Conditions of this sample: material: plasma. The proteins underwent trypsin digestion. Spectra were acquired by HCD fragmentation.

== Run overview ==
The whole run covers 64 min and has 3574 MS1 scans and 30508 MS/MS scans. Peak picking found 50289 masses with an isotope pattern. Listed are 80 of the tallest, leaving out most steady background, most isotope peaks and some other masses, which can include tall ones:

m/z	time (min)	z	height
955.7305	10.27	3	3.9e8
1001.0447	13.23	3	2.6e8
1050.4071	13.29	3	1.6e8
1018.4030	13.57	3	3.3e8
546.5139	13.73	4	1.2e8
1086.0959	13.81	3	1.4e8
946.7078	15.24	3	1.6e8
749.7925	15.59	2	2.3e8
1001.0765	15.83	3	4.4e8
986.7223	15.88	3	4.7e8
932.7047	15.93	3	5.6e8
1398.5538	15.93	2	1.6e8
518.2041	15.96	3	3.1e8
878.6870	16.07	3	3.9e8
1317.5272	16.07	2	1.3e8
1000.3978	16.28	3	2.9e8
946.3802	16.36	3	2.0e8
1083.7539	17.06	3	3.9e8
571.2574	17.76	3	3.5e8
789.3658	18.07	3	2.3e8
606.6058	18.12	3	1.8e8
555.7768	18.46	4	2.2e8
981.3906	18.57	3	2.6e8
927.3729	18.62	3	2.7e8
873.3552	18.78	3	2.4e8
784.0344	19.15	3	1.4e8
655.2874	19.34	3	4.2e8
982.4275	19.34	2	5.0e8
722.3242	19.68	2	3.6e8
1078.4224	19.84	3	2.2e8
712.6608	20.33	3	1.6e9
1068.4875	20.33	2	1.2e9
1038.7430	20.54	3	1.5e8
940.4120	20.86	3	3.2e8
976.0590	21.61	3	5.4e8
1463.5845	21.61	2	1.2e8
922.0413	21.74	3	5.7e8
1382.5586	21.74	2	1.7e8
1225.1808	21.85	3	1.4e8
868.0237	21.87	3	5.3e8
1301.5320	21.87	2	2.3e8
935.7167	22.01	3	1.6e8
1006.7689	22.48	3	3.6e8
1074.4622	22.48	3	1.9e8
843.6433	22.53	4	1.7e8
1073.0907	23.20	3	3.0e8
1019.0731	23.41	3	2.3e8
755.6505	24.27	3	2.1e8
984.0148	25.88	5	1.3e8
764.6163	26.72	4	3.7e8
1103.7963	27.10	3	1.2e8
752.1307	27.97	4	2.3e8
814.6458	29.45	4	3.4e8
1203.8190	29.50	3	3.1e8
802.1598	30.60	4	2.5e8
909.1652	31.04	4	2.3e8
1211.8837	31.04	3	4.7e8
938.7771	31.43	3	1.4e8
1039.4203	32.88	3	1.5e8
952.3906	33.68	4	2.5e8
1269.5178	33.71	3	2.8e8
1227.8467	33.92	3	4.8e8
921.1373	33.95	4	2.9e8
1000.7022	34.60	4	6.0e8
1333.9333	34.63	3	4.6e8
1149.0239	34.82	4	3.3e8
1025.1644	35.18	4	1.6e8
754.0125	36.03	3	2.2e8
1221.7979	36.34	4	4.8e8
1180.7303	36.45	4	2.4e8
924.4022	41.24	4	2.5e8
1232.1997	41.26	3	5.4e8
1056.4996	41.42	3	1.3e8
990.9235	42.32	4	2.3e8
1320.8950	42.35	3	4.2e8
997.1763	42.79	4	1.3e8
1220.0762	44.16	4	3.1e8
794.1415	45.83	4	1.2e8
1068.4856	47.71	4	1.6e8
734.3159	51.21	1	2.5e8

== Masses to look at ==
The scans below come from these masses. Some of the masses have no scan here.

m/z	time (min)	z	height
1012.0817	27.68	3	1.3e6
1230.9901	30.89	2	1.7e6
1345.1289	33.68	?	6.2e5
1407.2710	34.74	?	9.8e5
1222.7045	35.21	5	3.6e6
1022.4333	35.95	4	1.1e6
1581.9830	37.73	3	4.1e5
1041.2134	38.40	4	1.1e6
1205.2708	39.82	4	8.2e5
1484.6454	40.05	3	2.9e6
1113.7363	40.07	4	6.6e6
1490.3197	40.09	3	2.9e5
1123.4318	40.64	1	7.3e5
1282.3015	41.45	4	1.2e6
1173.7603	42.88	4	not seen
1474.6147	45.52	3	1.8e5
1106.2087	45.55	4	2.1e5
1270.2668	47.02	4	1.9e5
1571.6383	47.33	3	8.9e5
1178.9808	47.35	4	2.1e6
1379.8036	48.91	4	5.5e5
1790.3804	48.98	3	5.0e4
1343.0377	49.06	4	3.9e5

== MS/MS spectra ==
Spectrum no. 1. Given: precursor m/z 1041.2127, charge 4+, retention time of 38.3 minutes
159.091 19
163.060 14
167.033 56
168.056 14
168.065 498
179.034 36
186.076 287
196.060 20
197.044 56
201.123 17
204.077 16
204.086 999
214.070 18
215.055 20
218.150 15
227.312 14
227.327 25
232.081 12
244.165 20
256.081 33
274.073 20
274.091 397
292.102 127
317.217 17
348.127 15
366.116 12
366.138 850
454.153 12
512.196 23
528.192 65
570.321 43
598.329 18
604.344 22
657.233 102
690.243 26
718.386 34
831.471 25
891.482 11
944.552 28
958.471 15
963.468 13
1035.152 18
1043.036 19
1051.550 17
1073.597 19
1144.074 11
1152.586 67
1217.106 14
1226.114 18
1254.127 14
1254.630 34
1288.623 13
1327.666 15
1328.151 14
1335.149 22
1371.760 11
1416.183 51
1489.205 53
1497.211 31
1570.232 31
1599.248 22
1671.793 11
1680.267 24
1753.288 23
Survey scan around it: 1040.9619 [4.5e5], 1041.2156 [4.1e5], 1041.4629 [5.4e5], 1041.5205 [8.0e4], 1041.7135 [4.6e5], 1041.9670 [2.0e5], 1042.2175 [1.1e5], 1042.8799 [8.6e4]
Likeliest peptide: VLSN(HexNAc4Hex5Fuc1NeuAc1)NSDANLELINTWVAK via the M+1 peak (confidence 90%)
Ions assigned: {"HexNAc": 204.086, "HexHexNAc": 366.138, "HexNAc-2H2O": 168.065, "NeuAc-H2O": 274.091, "HexNAc-H2O": 186.076, "NeuAc": 292.102, "HexHexNAcNeuAc": 657.233, "Y1^2": 1152.586, "Hex2HexNAc": 528.192, "Y4^2": 1416.183, "Y2^2 iso1": 1254.630, "y6": 718.386, "Y5^2": 1497.211, "y8": 944.552, "y7": 831.471, "HexHexNAcFuc": 512.196, "Y3^2": 1335.149, "y5": 604.344, "y9": 1073.597, "immonium W": 159.091, "y3": 317.217, "y2-NH3": 201.123, "y2": 218.150, "Y2^2": 1254.127, "y12": 1371.760}

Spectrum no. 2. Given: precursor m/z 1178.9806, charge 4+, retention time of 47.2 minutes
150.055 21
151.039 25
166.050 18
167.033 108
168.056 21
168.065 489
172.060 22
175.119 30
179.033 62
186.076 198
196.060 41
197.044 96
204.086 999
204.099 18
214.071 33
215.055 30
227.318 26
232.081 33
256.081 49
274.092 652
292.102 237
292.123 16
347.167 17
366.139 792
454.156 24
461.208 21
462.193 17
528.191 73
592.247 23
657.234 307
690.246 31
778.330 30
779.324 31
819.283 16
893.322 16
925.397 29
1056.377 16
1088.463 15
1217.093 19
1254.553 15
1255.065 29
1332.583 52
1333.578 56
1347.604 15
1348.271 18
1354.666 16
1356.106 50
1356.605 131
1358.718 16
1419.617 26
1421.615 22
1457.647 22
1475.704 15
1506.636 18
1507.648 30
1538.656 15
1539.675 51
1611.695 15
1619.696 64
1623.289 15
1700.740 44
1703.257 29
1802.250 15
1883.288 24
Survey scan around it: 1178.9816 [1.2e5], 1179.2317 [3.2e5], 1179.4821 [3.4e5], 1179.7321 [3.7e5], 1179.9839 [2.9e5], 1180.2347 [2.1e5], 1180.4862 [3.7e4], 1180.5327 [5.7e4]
Likeliest peptide: QLEEFLN(HexNAc4Hex5NeuAc2)QSSPFYFWMNGDR (confidence 90%)
Ions assigned: {"HexNAc": 204.086, "HexHexNAc": 366.139, "NeuAc-H2O": 274.092, "HexNAc-2H2O": 168.065, "HexHexNAcNeuAc": 657.234, "NeuAc": 292.102, "HexNAc-H2O": 186.076, "Y1^2 iso1": 1356.605, "Hex2HexNAc": 528.191, "Y4^2": 1619.696, "y10 iso1": 1333.578, "y10": 1332.583, "Y1^2": 1356.106, "Y5^2": 1700.740, "y12 iso1": 1507.648, "y6": 778.330, "y1": 175.119, "Y0^2 iso1": 1255.065, "y7": 925.397, "y11": 1419.617, "y5": 592.247, "Y2^2": 1457.647, "y4": 461.208, "y12": 1506.636, "y3": 347.167, "y8": 1088.463, "Y3^2": 1538.656, "Y0^2": 1254.553}

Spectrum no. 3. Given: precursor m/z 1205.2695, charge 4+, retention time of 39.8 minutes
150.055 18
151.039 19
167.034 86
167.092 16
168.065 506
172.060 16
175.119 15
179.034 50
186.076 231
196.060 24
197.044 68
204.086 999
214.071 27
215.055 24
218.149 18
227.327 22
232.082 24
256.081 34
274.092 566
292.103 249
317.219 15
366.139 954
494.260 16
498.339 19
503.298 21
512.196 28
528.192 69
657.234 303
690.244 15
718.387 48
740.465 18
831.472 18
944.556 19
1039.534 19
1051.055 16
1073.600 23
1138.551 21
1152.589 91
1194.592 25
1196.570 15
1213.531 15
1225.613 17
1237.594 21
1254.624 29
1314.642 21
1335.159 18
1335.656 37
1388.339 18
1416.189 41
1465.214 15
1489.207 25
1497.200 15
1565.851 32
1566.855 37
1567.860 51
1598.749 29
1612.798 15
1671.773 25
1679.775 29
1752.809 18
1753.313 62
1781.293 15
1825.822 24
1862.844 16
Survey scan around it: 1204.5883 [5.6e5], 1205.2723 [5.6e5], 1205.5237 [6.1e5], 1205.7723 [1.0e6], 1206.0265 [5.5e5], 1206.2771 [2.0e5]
Likeliest peptide: VLSN(HexNAc5Hex6Fuc1NeuAc2)NSDANLELINTWVAK via the M+1 peak (confidence 90%)
Ions assigned: {"HexNAc": 204.086, "HexHexNAc": 366.139, "NeuAc-H2O": 274.092, "HexNAc-2H2O": 168.065, "HexHexNAcNeuAc": 657.234, "NeuAc": 292.103, "HexNAc-H2O": 186.076, "Y1^2": 1152.589, "Hex2HexNAc": 528.192, "y6": 718.387, "Y4^2": 1416.189, "Y3^2 iso1": 1335.656, "HexHexNAcFuc": 512.196, "y9": 1073.600, "y4": 503.298, "y8": 944.556, "y2": 218.149, "y7": 831.472, "Y3^2": 1335.159, "Y1+Fuc^2": 1225.613, "Y0^2": 1051.055, "y3": 317.219, "Y5^2": 1497.200}

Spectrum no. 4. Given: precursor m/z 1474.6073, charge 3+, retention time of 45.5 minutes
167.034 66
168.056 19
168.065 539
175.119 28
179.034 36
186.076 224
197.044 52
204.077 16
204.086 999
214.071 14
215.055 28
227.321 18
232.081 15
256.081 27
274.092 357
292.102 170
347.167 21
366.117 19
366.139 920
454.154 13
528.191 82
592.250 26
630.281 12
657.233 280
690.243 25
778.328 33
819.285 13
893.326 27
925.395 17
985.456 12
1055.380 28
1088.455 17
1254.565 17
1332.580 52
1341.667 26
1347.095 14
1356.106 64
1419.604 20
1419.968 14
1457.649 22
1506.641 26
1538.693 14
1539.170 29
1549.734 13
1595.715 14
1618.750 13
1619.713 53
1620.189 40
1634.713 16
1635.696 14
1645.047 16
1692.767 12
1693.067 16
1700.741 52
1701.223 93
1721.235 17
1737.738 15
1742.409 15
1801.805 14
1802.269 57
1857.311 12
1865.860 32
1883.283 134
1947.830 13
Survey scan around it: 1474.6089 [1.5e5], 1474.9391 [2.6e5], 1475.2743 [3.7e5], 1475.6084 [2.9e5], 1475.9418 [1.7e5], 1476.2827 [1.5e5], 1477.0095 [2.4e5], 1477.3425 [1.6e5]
Likeliest peptide: QLEEFLN(HexNAc4Hex5NeuAc1)QSSPFYFWMNGDR (confidence 90%)
Ions assigned: {"HexNAc": 204.086, "HexHexNAc": 366.139, "HexNAc-2H2O": 168.065, "NeuAc-H2O": 274.092, "HexHexNAcNeuAc": 657.233, "HexNAc-H2O": 186.076, "NeuAc": 292.102, "Hex2HexNAc": 528.191, "Y1^2": 1356.106, "Y4^2": 1619.713, "y10": 1332.580, "y6": 778.328, "y1": 175.119, "y12": 1506.641, "y5": 592.250, "Y2^2": 1457.649, "y3": 347.167, "y11": 1419.604, "y8": 1088.455, "y7": 925.395, "Y0^2": 1254.565, "y13": 1634.713, "b5-NH3": 630.281, "b8-NH3": 985.456}

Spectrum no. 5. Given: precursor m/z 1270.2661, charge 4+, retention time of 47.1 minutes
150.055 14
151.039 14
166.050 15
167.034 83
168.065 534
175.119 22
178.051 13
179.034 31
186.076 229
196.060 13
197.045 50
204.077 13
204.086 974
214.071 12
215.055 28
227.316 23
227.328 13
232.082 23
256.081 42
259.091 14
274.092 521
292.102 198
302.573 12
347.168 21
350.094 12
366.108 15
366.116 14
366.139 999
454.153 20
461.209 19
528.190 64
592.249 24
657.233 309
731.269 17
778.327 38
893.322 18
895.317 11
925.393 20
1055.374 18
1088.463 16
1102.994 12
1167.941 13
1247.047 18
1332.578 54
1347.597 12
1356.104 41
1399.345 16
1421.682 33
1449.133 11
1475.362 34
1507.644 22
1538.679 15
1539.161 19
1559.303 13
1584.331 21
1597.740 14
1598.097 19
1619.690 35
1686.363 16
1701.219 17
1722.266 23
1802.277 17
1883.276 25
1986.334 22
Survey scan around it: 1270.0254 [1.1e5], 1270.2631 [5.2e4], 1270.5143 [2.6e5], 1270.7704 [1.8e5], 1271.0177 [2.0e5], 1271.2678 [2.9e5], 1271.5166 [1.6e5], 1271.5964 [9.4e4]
Likeliest peptide: QLEEFLN(HexNAc5Hex6NeuAc2)QSSPFYFWMNGDR (confidence 90%)
Ions assigned: {"HexHexNAc": 366.139, "HexNAc": 204.086, "HexNAc-2H2O": 168.065, "NeuAc-H2O": 274.092, "HexHexNAcNeuAc": 657.233, "HexNAc-H2O": 186.076, "NeuAc": 292.102, "Hex2HexNAc": 528.190, "y10": 1332.578, "Y1^2": 1356.104, "y6": 778.327, "Y4^2": 1619.690, "y5": 592.249, "y1": 175.119, "y3": 347.168, "y7": 925.393, "y4": 461.209, "y8": 1088.463, "Y3^2": 1538.679, "internal EE": 259.091}

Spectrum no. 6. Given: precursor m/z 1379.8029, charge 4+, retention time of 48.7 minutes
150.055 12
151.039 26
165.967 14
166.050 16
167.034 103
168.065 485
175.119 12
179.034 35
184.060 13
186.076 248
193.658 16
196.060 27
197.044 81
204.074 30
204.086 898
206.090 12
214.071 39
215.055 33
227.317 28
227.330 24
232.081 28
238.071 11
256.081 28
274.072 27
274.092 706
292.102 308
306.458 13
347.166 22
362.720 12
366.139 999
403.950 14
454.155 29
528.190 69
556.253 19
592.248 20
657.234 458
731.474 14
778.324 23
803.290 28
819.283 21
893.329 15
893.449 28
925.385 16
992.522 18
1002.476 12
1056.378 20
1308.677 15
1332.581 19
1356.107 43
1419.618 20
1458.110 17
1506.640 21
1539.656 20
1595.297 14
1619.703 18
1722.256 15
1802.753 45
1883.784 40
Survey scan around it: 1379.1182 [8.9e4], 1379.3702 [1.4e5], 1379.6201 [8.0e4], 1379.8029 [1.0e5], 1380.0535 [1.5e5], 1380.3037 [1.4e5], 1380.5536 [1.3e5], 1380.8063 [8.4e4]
Likeliest peptide: QLEEFLNQSSPFYFWMNGDR with an N-glycan of about 3008 Da, composition not settled (confidence 90%)
Ions assigned: {"HexHexNAc": 366.139, "HexNAc": 204.086, "NeuAc-H2O": 274.092, "HexNAc-2H2O": 168.065, "HexHexNAcNeuAc": 657.234, "NeuAc": 292.102, "HexNAc-H2O": 186.076, "Hex2HexNAc": 528.190, "Y1^2": 1356.107, "y6": 778.324, "y3": 347.166, "y12": 1506.640, "y5": 592.248, "y11": 1419.618, "y10": 1332.581, "Y4^2": 1619.703, "y7": 925.385, "y1": 175.119, "b8": 1002.476}

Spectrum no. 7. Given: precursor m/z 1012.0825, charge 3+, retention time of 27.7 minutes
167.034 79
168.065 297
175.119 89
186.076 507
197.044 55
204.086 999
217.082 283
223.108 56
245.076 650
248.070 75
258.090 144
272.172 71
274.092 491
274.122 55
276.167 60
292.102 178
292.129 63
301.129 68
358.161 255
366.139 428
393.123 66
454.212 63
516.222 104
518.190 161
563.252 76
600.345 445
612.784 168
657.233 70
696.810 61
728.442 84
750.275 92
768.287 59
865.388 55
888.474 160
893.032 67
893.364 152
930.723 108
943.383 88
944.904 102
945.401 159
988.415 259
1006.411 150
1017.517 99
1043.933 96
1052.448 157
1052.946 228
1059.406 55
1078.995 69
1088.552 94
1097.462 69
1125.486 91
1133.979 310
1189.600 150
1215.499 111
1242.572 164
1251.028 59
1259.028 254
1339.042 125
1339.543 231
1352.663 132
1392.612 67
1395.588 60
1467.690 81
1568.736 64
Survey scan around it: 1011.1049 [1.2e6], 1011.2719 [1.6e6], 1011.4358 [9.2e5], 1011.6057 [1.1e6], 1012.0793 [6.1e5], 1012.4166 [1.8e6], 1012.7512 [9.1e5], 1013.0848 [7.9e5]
Likeliest peptide: DELC(cam)SYYQSC(cam)C(cam)TDYTAEC(cam)KPQVTR (confidence 99%)
Ions assigned: {"b2": 245.076, "y5": 600.345, "y18^2": 1133.979, "a2": 217.082, "y16^2": 988.415, "b3": 358.161, "y20^2": 1259.028, "y21^2 iso1": 1339.543, "y17^2 iso1": 1052.946, "b4": 518.190, "y7": 888.474, "y15^2 iso1": 945.401, "y17^2": 1052.448, "y21^3 iso1": 893.364, "precursor-NH3^3": 1006.411, "y10": 1189.600, "y11": 1352.663, "y21^2": 1339.042, "y22^3": 930.723, "y15^2": 944.904, "y8": 1017.517, "y17-NH3^2": 1043.933, "y9": 1088.552, "b6-H2O": 750.275, "y1": 175.119, "y6": 728.442, "y12": 1467.690, "internal C(cam)S": 248.070, "y21^3": 893.032, "y13": 1568.736, "internal YQ": 292.129, "y2": 276.167, "y22^2": 1395.588, "b6": 768.287, "b8": 1059.406, "internal LC(cam)": 274.122}

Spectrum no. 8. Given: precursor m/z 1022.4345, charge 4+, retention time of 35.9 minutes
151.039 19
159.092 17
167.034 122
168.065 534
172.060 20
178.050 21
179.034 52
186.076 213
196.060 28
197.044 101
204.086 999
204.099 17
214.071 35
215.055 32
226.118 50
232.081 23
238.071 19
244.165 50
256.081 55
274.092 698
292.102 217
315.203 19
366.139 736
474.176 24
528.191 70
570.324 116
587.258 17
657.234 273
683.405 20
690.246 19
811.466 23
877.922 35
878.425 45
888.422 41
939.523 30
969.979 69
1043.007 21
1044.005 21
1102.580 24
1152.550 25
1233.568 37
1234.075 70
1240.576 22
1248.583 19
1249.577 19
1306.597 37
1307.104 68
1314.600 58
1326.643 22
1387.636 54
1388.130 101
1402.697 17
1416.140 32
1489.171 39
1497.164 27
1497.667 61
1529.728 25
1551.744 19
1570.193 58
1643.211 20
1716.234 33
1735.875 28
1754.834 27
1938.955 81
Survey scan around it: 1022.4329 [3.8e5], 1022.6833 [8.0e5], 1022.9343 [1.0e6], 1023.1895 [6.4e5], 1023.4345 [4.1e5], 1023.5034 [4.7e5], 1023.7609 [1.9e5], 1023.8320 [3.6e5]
Likeliest peptide: ALPQPQN(HexNAc4Hex5Fuc1NeuAc2)VTSLLGC(cam)TH (confidence 90%)
Ions assigned: {"HexNAc": 204.086, "HexHexNAc": 366.139, "NeuAc-H2O": 274.092, "HexNAc-2H2O": 168.065, "HexHexNAcNeuAc": 657.234, "NeuAc": 292.102, "HexNAc-H2O": 186.076, "Y1": 1938.955, "Hex2HexNAc": 528.191, "Y4^2 iso1": 1234.075, "Y1^2": 969.979, "Y5^2": 1314.600, "internal PQ": 226.118, "y8": 888.422, "Y4^2": 1233.568, "Y0": 1735.875, "Y3^2": 1152.550, "y4": 474.176, "y12": 1326.643, "Y1+Fuc^2": 1043.007, "y14": 1551.744, "y5": 587.258}

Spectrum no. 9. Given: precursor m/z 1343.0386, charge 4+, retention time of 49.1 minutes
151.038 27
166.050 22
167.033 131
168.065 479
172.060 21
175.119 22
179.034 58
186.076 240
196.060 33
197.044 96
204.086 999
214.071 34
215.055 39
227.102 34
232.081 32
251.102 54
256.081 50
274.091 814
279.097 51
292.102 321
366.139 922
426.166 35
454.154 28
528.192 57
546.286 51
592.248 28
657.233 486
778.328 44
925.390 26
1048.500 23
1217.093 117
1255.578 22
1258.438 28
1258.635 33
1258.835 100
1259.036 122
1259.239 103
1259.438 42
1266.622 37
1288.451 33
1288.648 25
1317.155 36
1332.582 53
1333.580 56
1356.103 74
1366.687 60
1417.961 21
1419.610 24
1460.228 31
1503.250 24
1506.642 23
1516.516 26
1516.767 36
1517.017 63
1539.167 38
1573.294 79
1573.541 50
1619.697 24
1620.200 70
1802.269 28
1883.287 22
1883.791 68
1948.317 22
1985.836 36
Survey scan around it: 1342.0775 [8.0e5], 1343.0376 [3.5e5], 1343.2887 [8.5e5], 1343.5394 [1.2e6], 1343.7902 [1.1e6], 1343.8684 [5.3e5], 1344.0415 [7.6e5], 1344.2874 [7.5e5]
Likeliest peptide: QLEEFLN(HexNAc5Hex6NeuAc3)QSSPFYFWMNGDR (confidence 90%)
Ions assigned: {"HexNAc": 204.086, "HexHexNAc": 366.139, "NeuAc-H2O": 274.091, "HexHexNAcNeuAc": 657.233, "HexNAc-2H2O": 168.065, "NeuAc": 292.102, "HexNAc-H2O": 186.076, "Y1^2": 1356.103, "Y4^2 iso1": 1620.200, "Hex2HexNAc": 528.192, "y10 iso1": 1333.580, "y10": 1332.582, "y6": 778.328, "y5": 592.248, "y7": 925.390, "Y4^2": 1619.697, "y11": 1419.610, "y12": 1506.642, "y1": 175.119}

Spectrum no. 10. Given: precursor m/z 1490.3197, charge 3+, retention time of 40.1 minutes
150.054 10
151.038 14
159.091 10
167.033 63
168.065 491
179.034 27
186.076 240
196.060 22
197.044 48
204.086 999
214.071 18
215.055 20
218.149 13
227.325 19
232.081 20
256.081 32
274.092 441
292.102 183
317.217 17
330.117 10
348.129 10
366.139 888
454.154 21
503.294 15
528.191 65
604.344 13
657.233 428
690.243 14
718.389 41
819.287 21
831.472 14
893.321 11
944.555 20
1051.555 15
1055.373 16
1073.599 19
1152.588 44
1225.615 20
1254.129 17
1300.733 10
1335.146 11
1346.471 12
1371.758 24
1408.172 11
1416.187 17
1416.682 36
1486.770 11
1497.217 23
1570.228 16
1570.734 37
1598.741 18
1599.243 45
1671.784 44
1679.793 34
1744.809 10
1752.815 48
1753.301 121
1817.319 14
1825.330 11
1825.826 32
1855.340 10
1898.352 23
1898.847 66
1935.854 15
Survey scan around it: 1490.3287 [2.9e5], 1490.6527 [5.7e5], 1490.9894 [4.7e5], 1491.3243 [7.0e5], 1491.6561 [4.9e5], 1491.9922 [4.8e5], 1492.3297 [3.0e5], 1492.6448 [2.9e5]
Likeliest peptide: VLSNNSDANLELINTWVAK carrying about 2368 Da of N-glycan of unsettled composition (confidence 90%)
Ions assigned: {"HexNAc": 204.086, "HexHexNAc": 366.139, "HexNAc-2H2O": 168.065, "NeuAc-H2O": 274.092, "HexHexNAcNeuAc": 657.233, "HexNAc-H2O": 186.076, "NeuAc": 292.102, "Hex2HexNAc": 528.191, "Y1^2": 1152.588, "y6": 718.389, "Y4^2 iso1": 1416.682, "y12": 1371.758, "Y5^2": 1497.217, "y8": 944.555, "Y1+Fuc^2": 1225.615, "y9": 1073.599, "Y4^2": 1416.187, "Y2^2": 1254.129, "y3": 317.217, "y4": 503.294, "y7": 831.472, "y2": 218.149, "y5": 604.344, "Y3^2": 1335.146, "y13": 1486.770, "y11": 1300.733, "immonium W": 159.091}

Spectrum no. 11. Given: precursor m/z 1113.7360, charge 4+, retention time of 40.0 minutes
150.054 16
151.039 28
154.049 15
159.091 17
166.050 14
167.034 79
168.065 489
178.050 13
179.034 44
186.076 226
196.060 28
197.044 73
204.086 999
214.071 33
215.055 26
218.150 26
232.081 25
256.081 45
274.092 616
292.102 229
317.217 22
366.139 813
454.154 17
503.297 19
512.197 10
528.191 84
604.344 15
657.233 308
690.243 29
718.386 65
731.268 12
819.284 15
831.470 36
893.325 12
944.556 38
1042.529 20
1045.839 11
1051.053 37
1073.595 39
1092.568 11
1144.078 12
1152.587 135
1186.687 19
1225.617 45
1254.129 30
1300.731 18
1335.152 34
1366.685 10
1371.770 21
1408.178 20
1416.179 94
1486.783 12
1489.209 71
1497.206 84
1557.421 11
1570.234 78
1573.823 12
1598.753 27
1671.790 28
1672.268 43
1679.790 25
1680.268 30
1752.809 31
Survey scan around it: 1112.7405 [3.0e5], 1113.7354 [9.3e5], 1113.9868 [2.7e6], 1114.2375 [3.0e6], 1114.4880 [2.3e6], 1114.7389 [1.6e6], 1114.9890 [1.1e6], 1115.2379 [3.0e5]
Likeliest peptide: VLSN(HexNAc4Hex5Fuc1NeuAc2)NSDANLELINTWVAK (confidence 90%)
Ions assigned: {"HexNAc": 204.086, "HexHexNAc": 366.139, "NeuAc-H2O": 274.092, "HexNAc-2H2O": 168.065, "HexHexNAcNeuAc": 657.233, "NeuAc": 292.102, "HexNAc-H2O": 186.076, "Y1^2": 1152.587, "Y4^2": 1416.179, "Hex2HexNAc": 528.191, "Y5^2": 1497.206, "y6": 718.386, "Y1+Fuc^2": 1225.617, "y9": 1073.595, "y8": 944.556, "Y0^2": 1051.053, "y7": 831.470, "Y3^2": 1335.152, "Y2^2": 1254.129, "y2": 218.150, "y3": 317.217, "y12": 1371.770, "y4": 503.297, "y10": 1186.687, "y11": 1300.731, "immonium W": 159.091, "y5": 604.344, "y14": 1573.823, "y13": 1486.783, "b13-NH3": 1366.685, "HexHexNAcFuc": 512.197}

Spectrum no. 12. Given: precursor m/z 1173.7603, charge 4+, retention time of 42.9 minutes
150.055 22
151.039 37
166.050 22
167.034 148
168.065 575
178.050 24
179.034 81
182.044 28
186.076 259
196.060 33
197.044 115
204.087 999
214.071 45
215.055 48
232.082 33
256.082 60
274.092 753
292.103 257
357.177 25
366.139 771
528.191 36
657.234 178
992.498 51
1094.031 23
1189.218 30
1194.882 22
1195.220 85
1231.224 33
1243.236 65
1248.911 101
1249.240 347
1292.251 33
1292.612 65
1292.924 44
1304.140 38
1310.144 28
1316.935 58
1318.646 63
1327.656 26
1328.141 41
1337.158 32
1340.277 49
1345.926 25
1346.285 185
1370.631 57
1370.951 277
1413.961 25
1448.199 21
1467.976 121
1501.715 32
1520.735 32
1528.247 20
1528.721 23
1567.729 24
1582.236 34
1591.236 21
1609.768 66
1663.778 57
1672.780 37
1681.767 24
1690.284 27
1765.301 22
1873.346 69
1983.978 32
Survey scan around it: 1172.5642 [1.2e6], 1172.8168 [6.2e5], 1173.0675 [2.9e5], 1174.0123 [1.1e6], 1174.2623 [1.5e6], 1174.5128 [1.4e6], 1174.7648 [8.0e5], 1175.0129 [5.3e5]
Likeliest peptide: no peptide assigned

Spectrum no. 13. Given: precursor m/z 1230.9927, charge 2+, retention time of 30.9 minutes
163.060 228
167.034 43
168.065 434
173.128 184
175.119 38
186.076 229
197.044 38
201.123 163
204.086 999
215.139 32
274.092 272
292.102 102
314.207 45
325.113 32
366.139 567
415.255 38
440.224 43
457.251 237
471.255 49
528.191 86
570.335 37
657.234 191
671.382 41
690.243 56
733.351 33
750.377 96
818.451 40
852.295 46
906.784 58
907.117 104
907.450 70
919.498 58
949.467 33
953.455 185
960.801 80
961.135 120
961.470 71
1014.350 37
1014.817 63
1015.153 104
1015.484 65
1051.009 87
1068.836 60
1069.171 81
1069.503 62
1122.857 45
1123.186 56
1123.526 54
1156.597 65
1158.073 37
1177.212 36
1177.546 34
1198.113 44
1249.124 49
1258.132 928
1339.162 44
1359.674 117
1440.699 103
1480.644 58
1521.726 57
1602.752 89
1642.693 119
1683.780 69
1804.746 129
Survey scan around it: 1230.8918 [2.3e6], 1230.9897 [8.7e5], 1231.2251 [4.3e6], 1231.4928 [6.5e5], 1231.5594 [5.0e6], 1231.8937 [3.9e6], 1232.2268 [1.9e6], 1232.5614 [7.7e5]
Likeliest peptide: not identified

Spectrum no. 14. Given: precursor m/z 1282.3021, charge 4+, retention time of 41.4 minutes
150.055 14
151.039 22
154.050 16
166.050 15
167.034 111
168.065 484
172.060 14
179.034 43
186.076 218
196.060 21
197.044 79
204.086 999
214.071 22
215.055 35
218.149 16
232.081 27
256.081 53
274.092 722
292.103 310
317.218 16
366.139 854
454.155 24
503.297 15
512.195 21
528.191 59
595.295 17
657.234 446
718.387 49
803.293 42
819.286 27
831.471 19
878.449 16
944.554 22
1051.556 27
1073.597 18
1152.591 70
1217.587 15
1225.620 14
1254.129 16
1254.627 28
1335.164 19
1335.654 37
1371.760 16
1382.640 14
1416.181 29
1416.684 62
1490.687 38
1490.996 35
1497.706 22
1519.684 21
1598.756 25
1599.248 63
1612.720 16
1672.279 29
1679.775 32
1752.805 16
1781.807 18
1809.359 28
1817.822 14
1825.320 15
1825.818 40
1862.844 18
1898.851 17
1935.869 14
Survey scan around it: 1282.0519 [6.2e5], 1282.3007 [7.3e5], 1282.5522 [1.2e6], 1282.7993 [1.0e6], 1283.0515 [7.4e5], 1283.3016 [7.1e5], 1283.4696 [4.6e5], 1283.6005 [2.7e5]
Likeliest peptide: VLSNNSDANLELINTWVAK carrying about 3024 Da of N-glycan of unsettled composition, taking the precursor as the M+1 isotope peak (confidence 90%)
Ions assigned: {"HexNAc": 204.086, "HexHexNAc": 366.139, "NeuAc-H2O": 274.092, "HexNAc-2H2O": 168.065, "HexHexNAcNeuAc": 657.234, "NeuAc": 292.103, "HexNAc-H2O": 186.076, "Y1^2": 1152.591, "Y4^2 iso1": 1416.684, "Hex2HexNAc": 528.191, "y6": 718.387, "Y3^2 iso1": 1335.654, "Y4^2": 1416.181, "Y2^2 iso1": 1254.627, "y8": 944.554, "HexHexNAcFuc": 512.195, "y7": 831.471, "Y3^2": 1335.164, "y9": 1073.597, "Y2^2": 1254.129, "y3": 317.218, "y2": 218.149, "y12": 1371.760, "y4": 503.297, "Y1+Fuc^2": 1225.620}

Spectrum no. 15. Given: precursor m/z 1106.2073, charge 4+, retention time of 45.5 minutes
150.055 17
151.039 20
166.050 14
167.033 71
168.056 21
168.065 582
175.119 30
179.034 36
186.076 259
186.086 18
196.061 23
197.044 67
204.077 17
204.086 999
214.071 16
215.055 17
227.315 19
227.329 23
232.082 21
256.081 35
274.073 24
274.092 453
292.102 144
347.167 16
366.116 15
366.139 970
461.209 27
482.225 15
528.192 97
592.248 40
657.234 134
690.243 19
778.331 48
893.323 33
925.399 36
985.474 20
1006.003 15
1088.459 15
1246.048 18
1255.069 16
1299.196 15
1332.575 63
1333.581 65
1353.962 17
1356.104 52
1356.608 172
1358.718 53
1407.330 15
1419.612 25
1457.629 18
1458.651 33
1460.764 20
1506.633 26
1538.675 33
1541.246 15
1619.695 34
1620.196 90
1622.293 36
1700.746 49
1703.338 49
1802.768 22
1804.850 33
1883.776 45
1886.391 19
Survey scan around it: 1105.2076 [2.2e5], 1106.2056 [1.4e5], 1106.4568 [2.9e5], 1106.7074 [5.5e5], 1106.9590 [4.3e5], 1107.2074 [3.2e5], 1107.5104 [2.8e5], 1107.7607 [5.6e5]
Likeliest peptide: QLEEFLN(HexNAc4Hex5NeuAc1)QSSPFYFWMNGDR (confidence 90%)
Ions assigned: {"HexNAc": 204.086, "HexHexNAc": 366.139, "HexNAc-2H2O": 168.065, "NeuAc-H2O": 274.092, "HexNAc-H2O": 186.076, "NeuAc": 292.102, "HexHexNAcNeuAc": 657.234, "Hex2HexNAc": 528.192, "Y4^2 iso1": 1620.196, "y10 iso1": 1333.581, "y10": 1332.575, "Y1^2": 1356.104, "y6": 778.331, "y5": 592.248, "y7": 925.399, "Y4^2": 1619.695, "Y3^2": 1538.675, "y1": 175.119, "y4": 461.209, "y12": 1506.633, "y11": 1419.612, "Y2^2": 1457.629, "y3": 347.167, "y8": 1088.459, "b4-H2O": 482.225}

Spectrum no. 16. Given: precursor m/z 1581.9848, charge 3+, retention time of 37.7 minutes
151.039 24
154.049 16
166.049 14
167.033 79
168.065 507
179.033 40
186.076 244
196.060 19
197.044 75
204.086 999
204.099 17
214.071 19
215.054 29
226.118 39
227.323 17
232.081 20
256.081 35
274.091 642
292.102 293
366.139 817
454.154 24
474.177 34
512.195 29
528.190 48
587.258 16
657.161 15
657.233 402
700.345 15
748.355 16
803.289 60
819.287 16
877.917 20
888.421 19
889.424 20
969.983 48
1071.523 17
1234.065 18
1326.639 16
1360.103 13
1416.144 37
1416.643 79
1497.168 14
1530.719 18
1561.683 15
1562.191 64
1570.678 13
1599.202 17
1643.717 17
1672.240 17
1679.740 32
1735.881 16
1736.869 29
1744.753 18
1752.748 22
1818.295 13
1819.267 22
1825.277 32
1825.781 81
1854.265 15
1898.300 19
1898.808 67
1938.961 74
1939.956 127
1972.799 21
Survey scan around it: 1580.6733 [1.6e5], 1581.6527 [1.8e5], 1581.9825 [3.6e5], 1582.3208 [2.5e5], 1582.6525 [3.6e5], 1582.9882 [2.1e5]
Likeliest peptide: ALPQPQN(HexNAc5Hex6Fuc1NeuAc3)VTSLLGC(cam)TH via the M+1 peak (confidence 90%)
Ions assigned: {"HexNAc": 204.086, "HexHexNAc": 366.139, "NeuAc-H2O": 274.091, "HexNAc-2H2O": 168.065, "HexHexNAcNeuAc": 657.233, "NeuAc": 292.102, "HexNAc-H2O": 186.076, "Y1 iso1": 1939.956, "Y1": 1938.961, "Y1^2": 969.983, "Hex2HexNAc": 528.190, "internal PQ": 226.118, "y4": 474.177, "HexHexNAcFuc": 512.195, "y8 iso1": 889.424, "y8": 888.421, "Y2^2": 1071.523, "Y0": 1735.881, "y12": 1326.639, "y5": 587.258, "y6": 700.345}

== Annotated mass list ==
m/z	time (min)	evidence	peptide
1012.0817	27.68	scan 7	DELC(cam)SYYQSC(cam)C(cam)TDYTAEC(cam)KPQVTR
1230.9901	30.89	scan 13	not assigned
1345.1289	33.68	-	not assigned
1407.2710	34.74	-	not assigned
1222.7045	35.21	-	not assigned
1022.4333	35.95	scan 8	ALPQPQN(HexNAc4Hex5Fuc1NeuAc2)VTSLLGC(cam)TH
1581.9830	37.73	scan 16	ALPQPQN(HexNAc5Hex6Fuc1NeuAc3)VTSLLGC(cam)TH via the M+1 peak
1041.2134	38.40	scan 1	VLSN(HexNAc4Hex5Fuc1NeuAc1)NSDANLELINTWVAK via the M+1 peak
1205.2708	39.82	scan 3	VLSN(HexNAc5Hex6Fuc1NeuAc2)NSDANLELINTWVAK via the M+1 peak
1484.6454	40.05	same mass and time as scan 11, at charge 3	VLSN(HexNAc4Hex5Fuc1NeuAc2)NSDANLELINTWVAK
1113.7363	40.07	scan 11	VLSN(HexNAc4Hex5Fuc1NeuAc2)NSDANLELINTWVAK
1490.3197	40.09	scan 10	VLSNNSDANLELINTWVAK, glycosylated (about 2368 Da of glycan, composition uncertain)
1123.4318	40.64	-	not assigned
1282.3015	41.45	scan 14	VLSNNSDANLELINTWVAK plus an N-glycan near 3024 Da; its composition is open, taking the precursor as the M+1 isotope peak
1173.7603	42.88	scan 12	not assigned
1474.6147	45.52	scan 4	QLEEFLN(HexNAc4Hex5NeuAc1)QSSPFYFWMNGDR
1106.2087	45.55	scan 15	QLEEFLN(HexNAc4Hex5NeuAc1)QSSPFYFWMNGDR
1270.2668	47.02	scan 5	QLEEFLN(HexNAc5Hex6NeuAc2)QSSPFYFWMNGDR
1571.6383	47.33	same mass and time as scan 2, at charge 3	QLEEFLN(HexNAc4Hex5NeuAc2)QSSPFYFWMNGDR
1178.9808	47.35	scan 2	QLEEFLN(HexNAc4Hex5NeuAc2)QSSPFYFWMNGDR
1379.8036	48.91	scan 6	QLEEFLNQSSPFYFWMNGDR with an N-glycan of about 3008 Da, composition not settled
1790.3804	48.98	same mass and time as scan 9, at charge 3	QLEEFLN(HexNAc5Hex6NeuAc3)QSSPFYFWMNGDR
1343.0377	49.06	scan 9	QLEEFLN(HexNAc5Hex6NeuAc3)QSSPFYFWMNGDR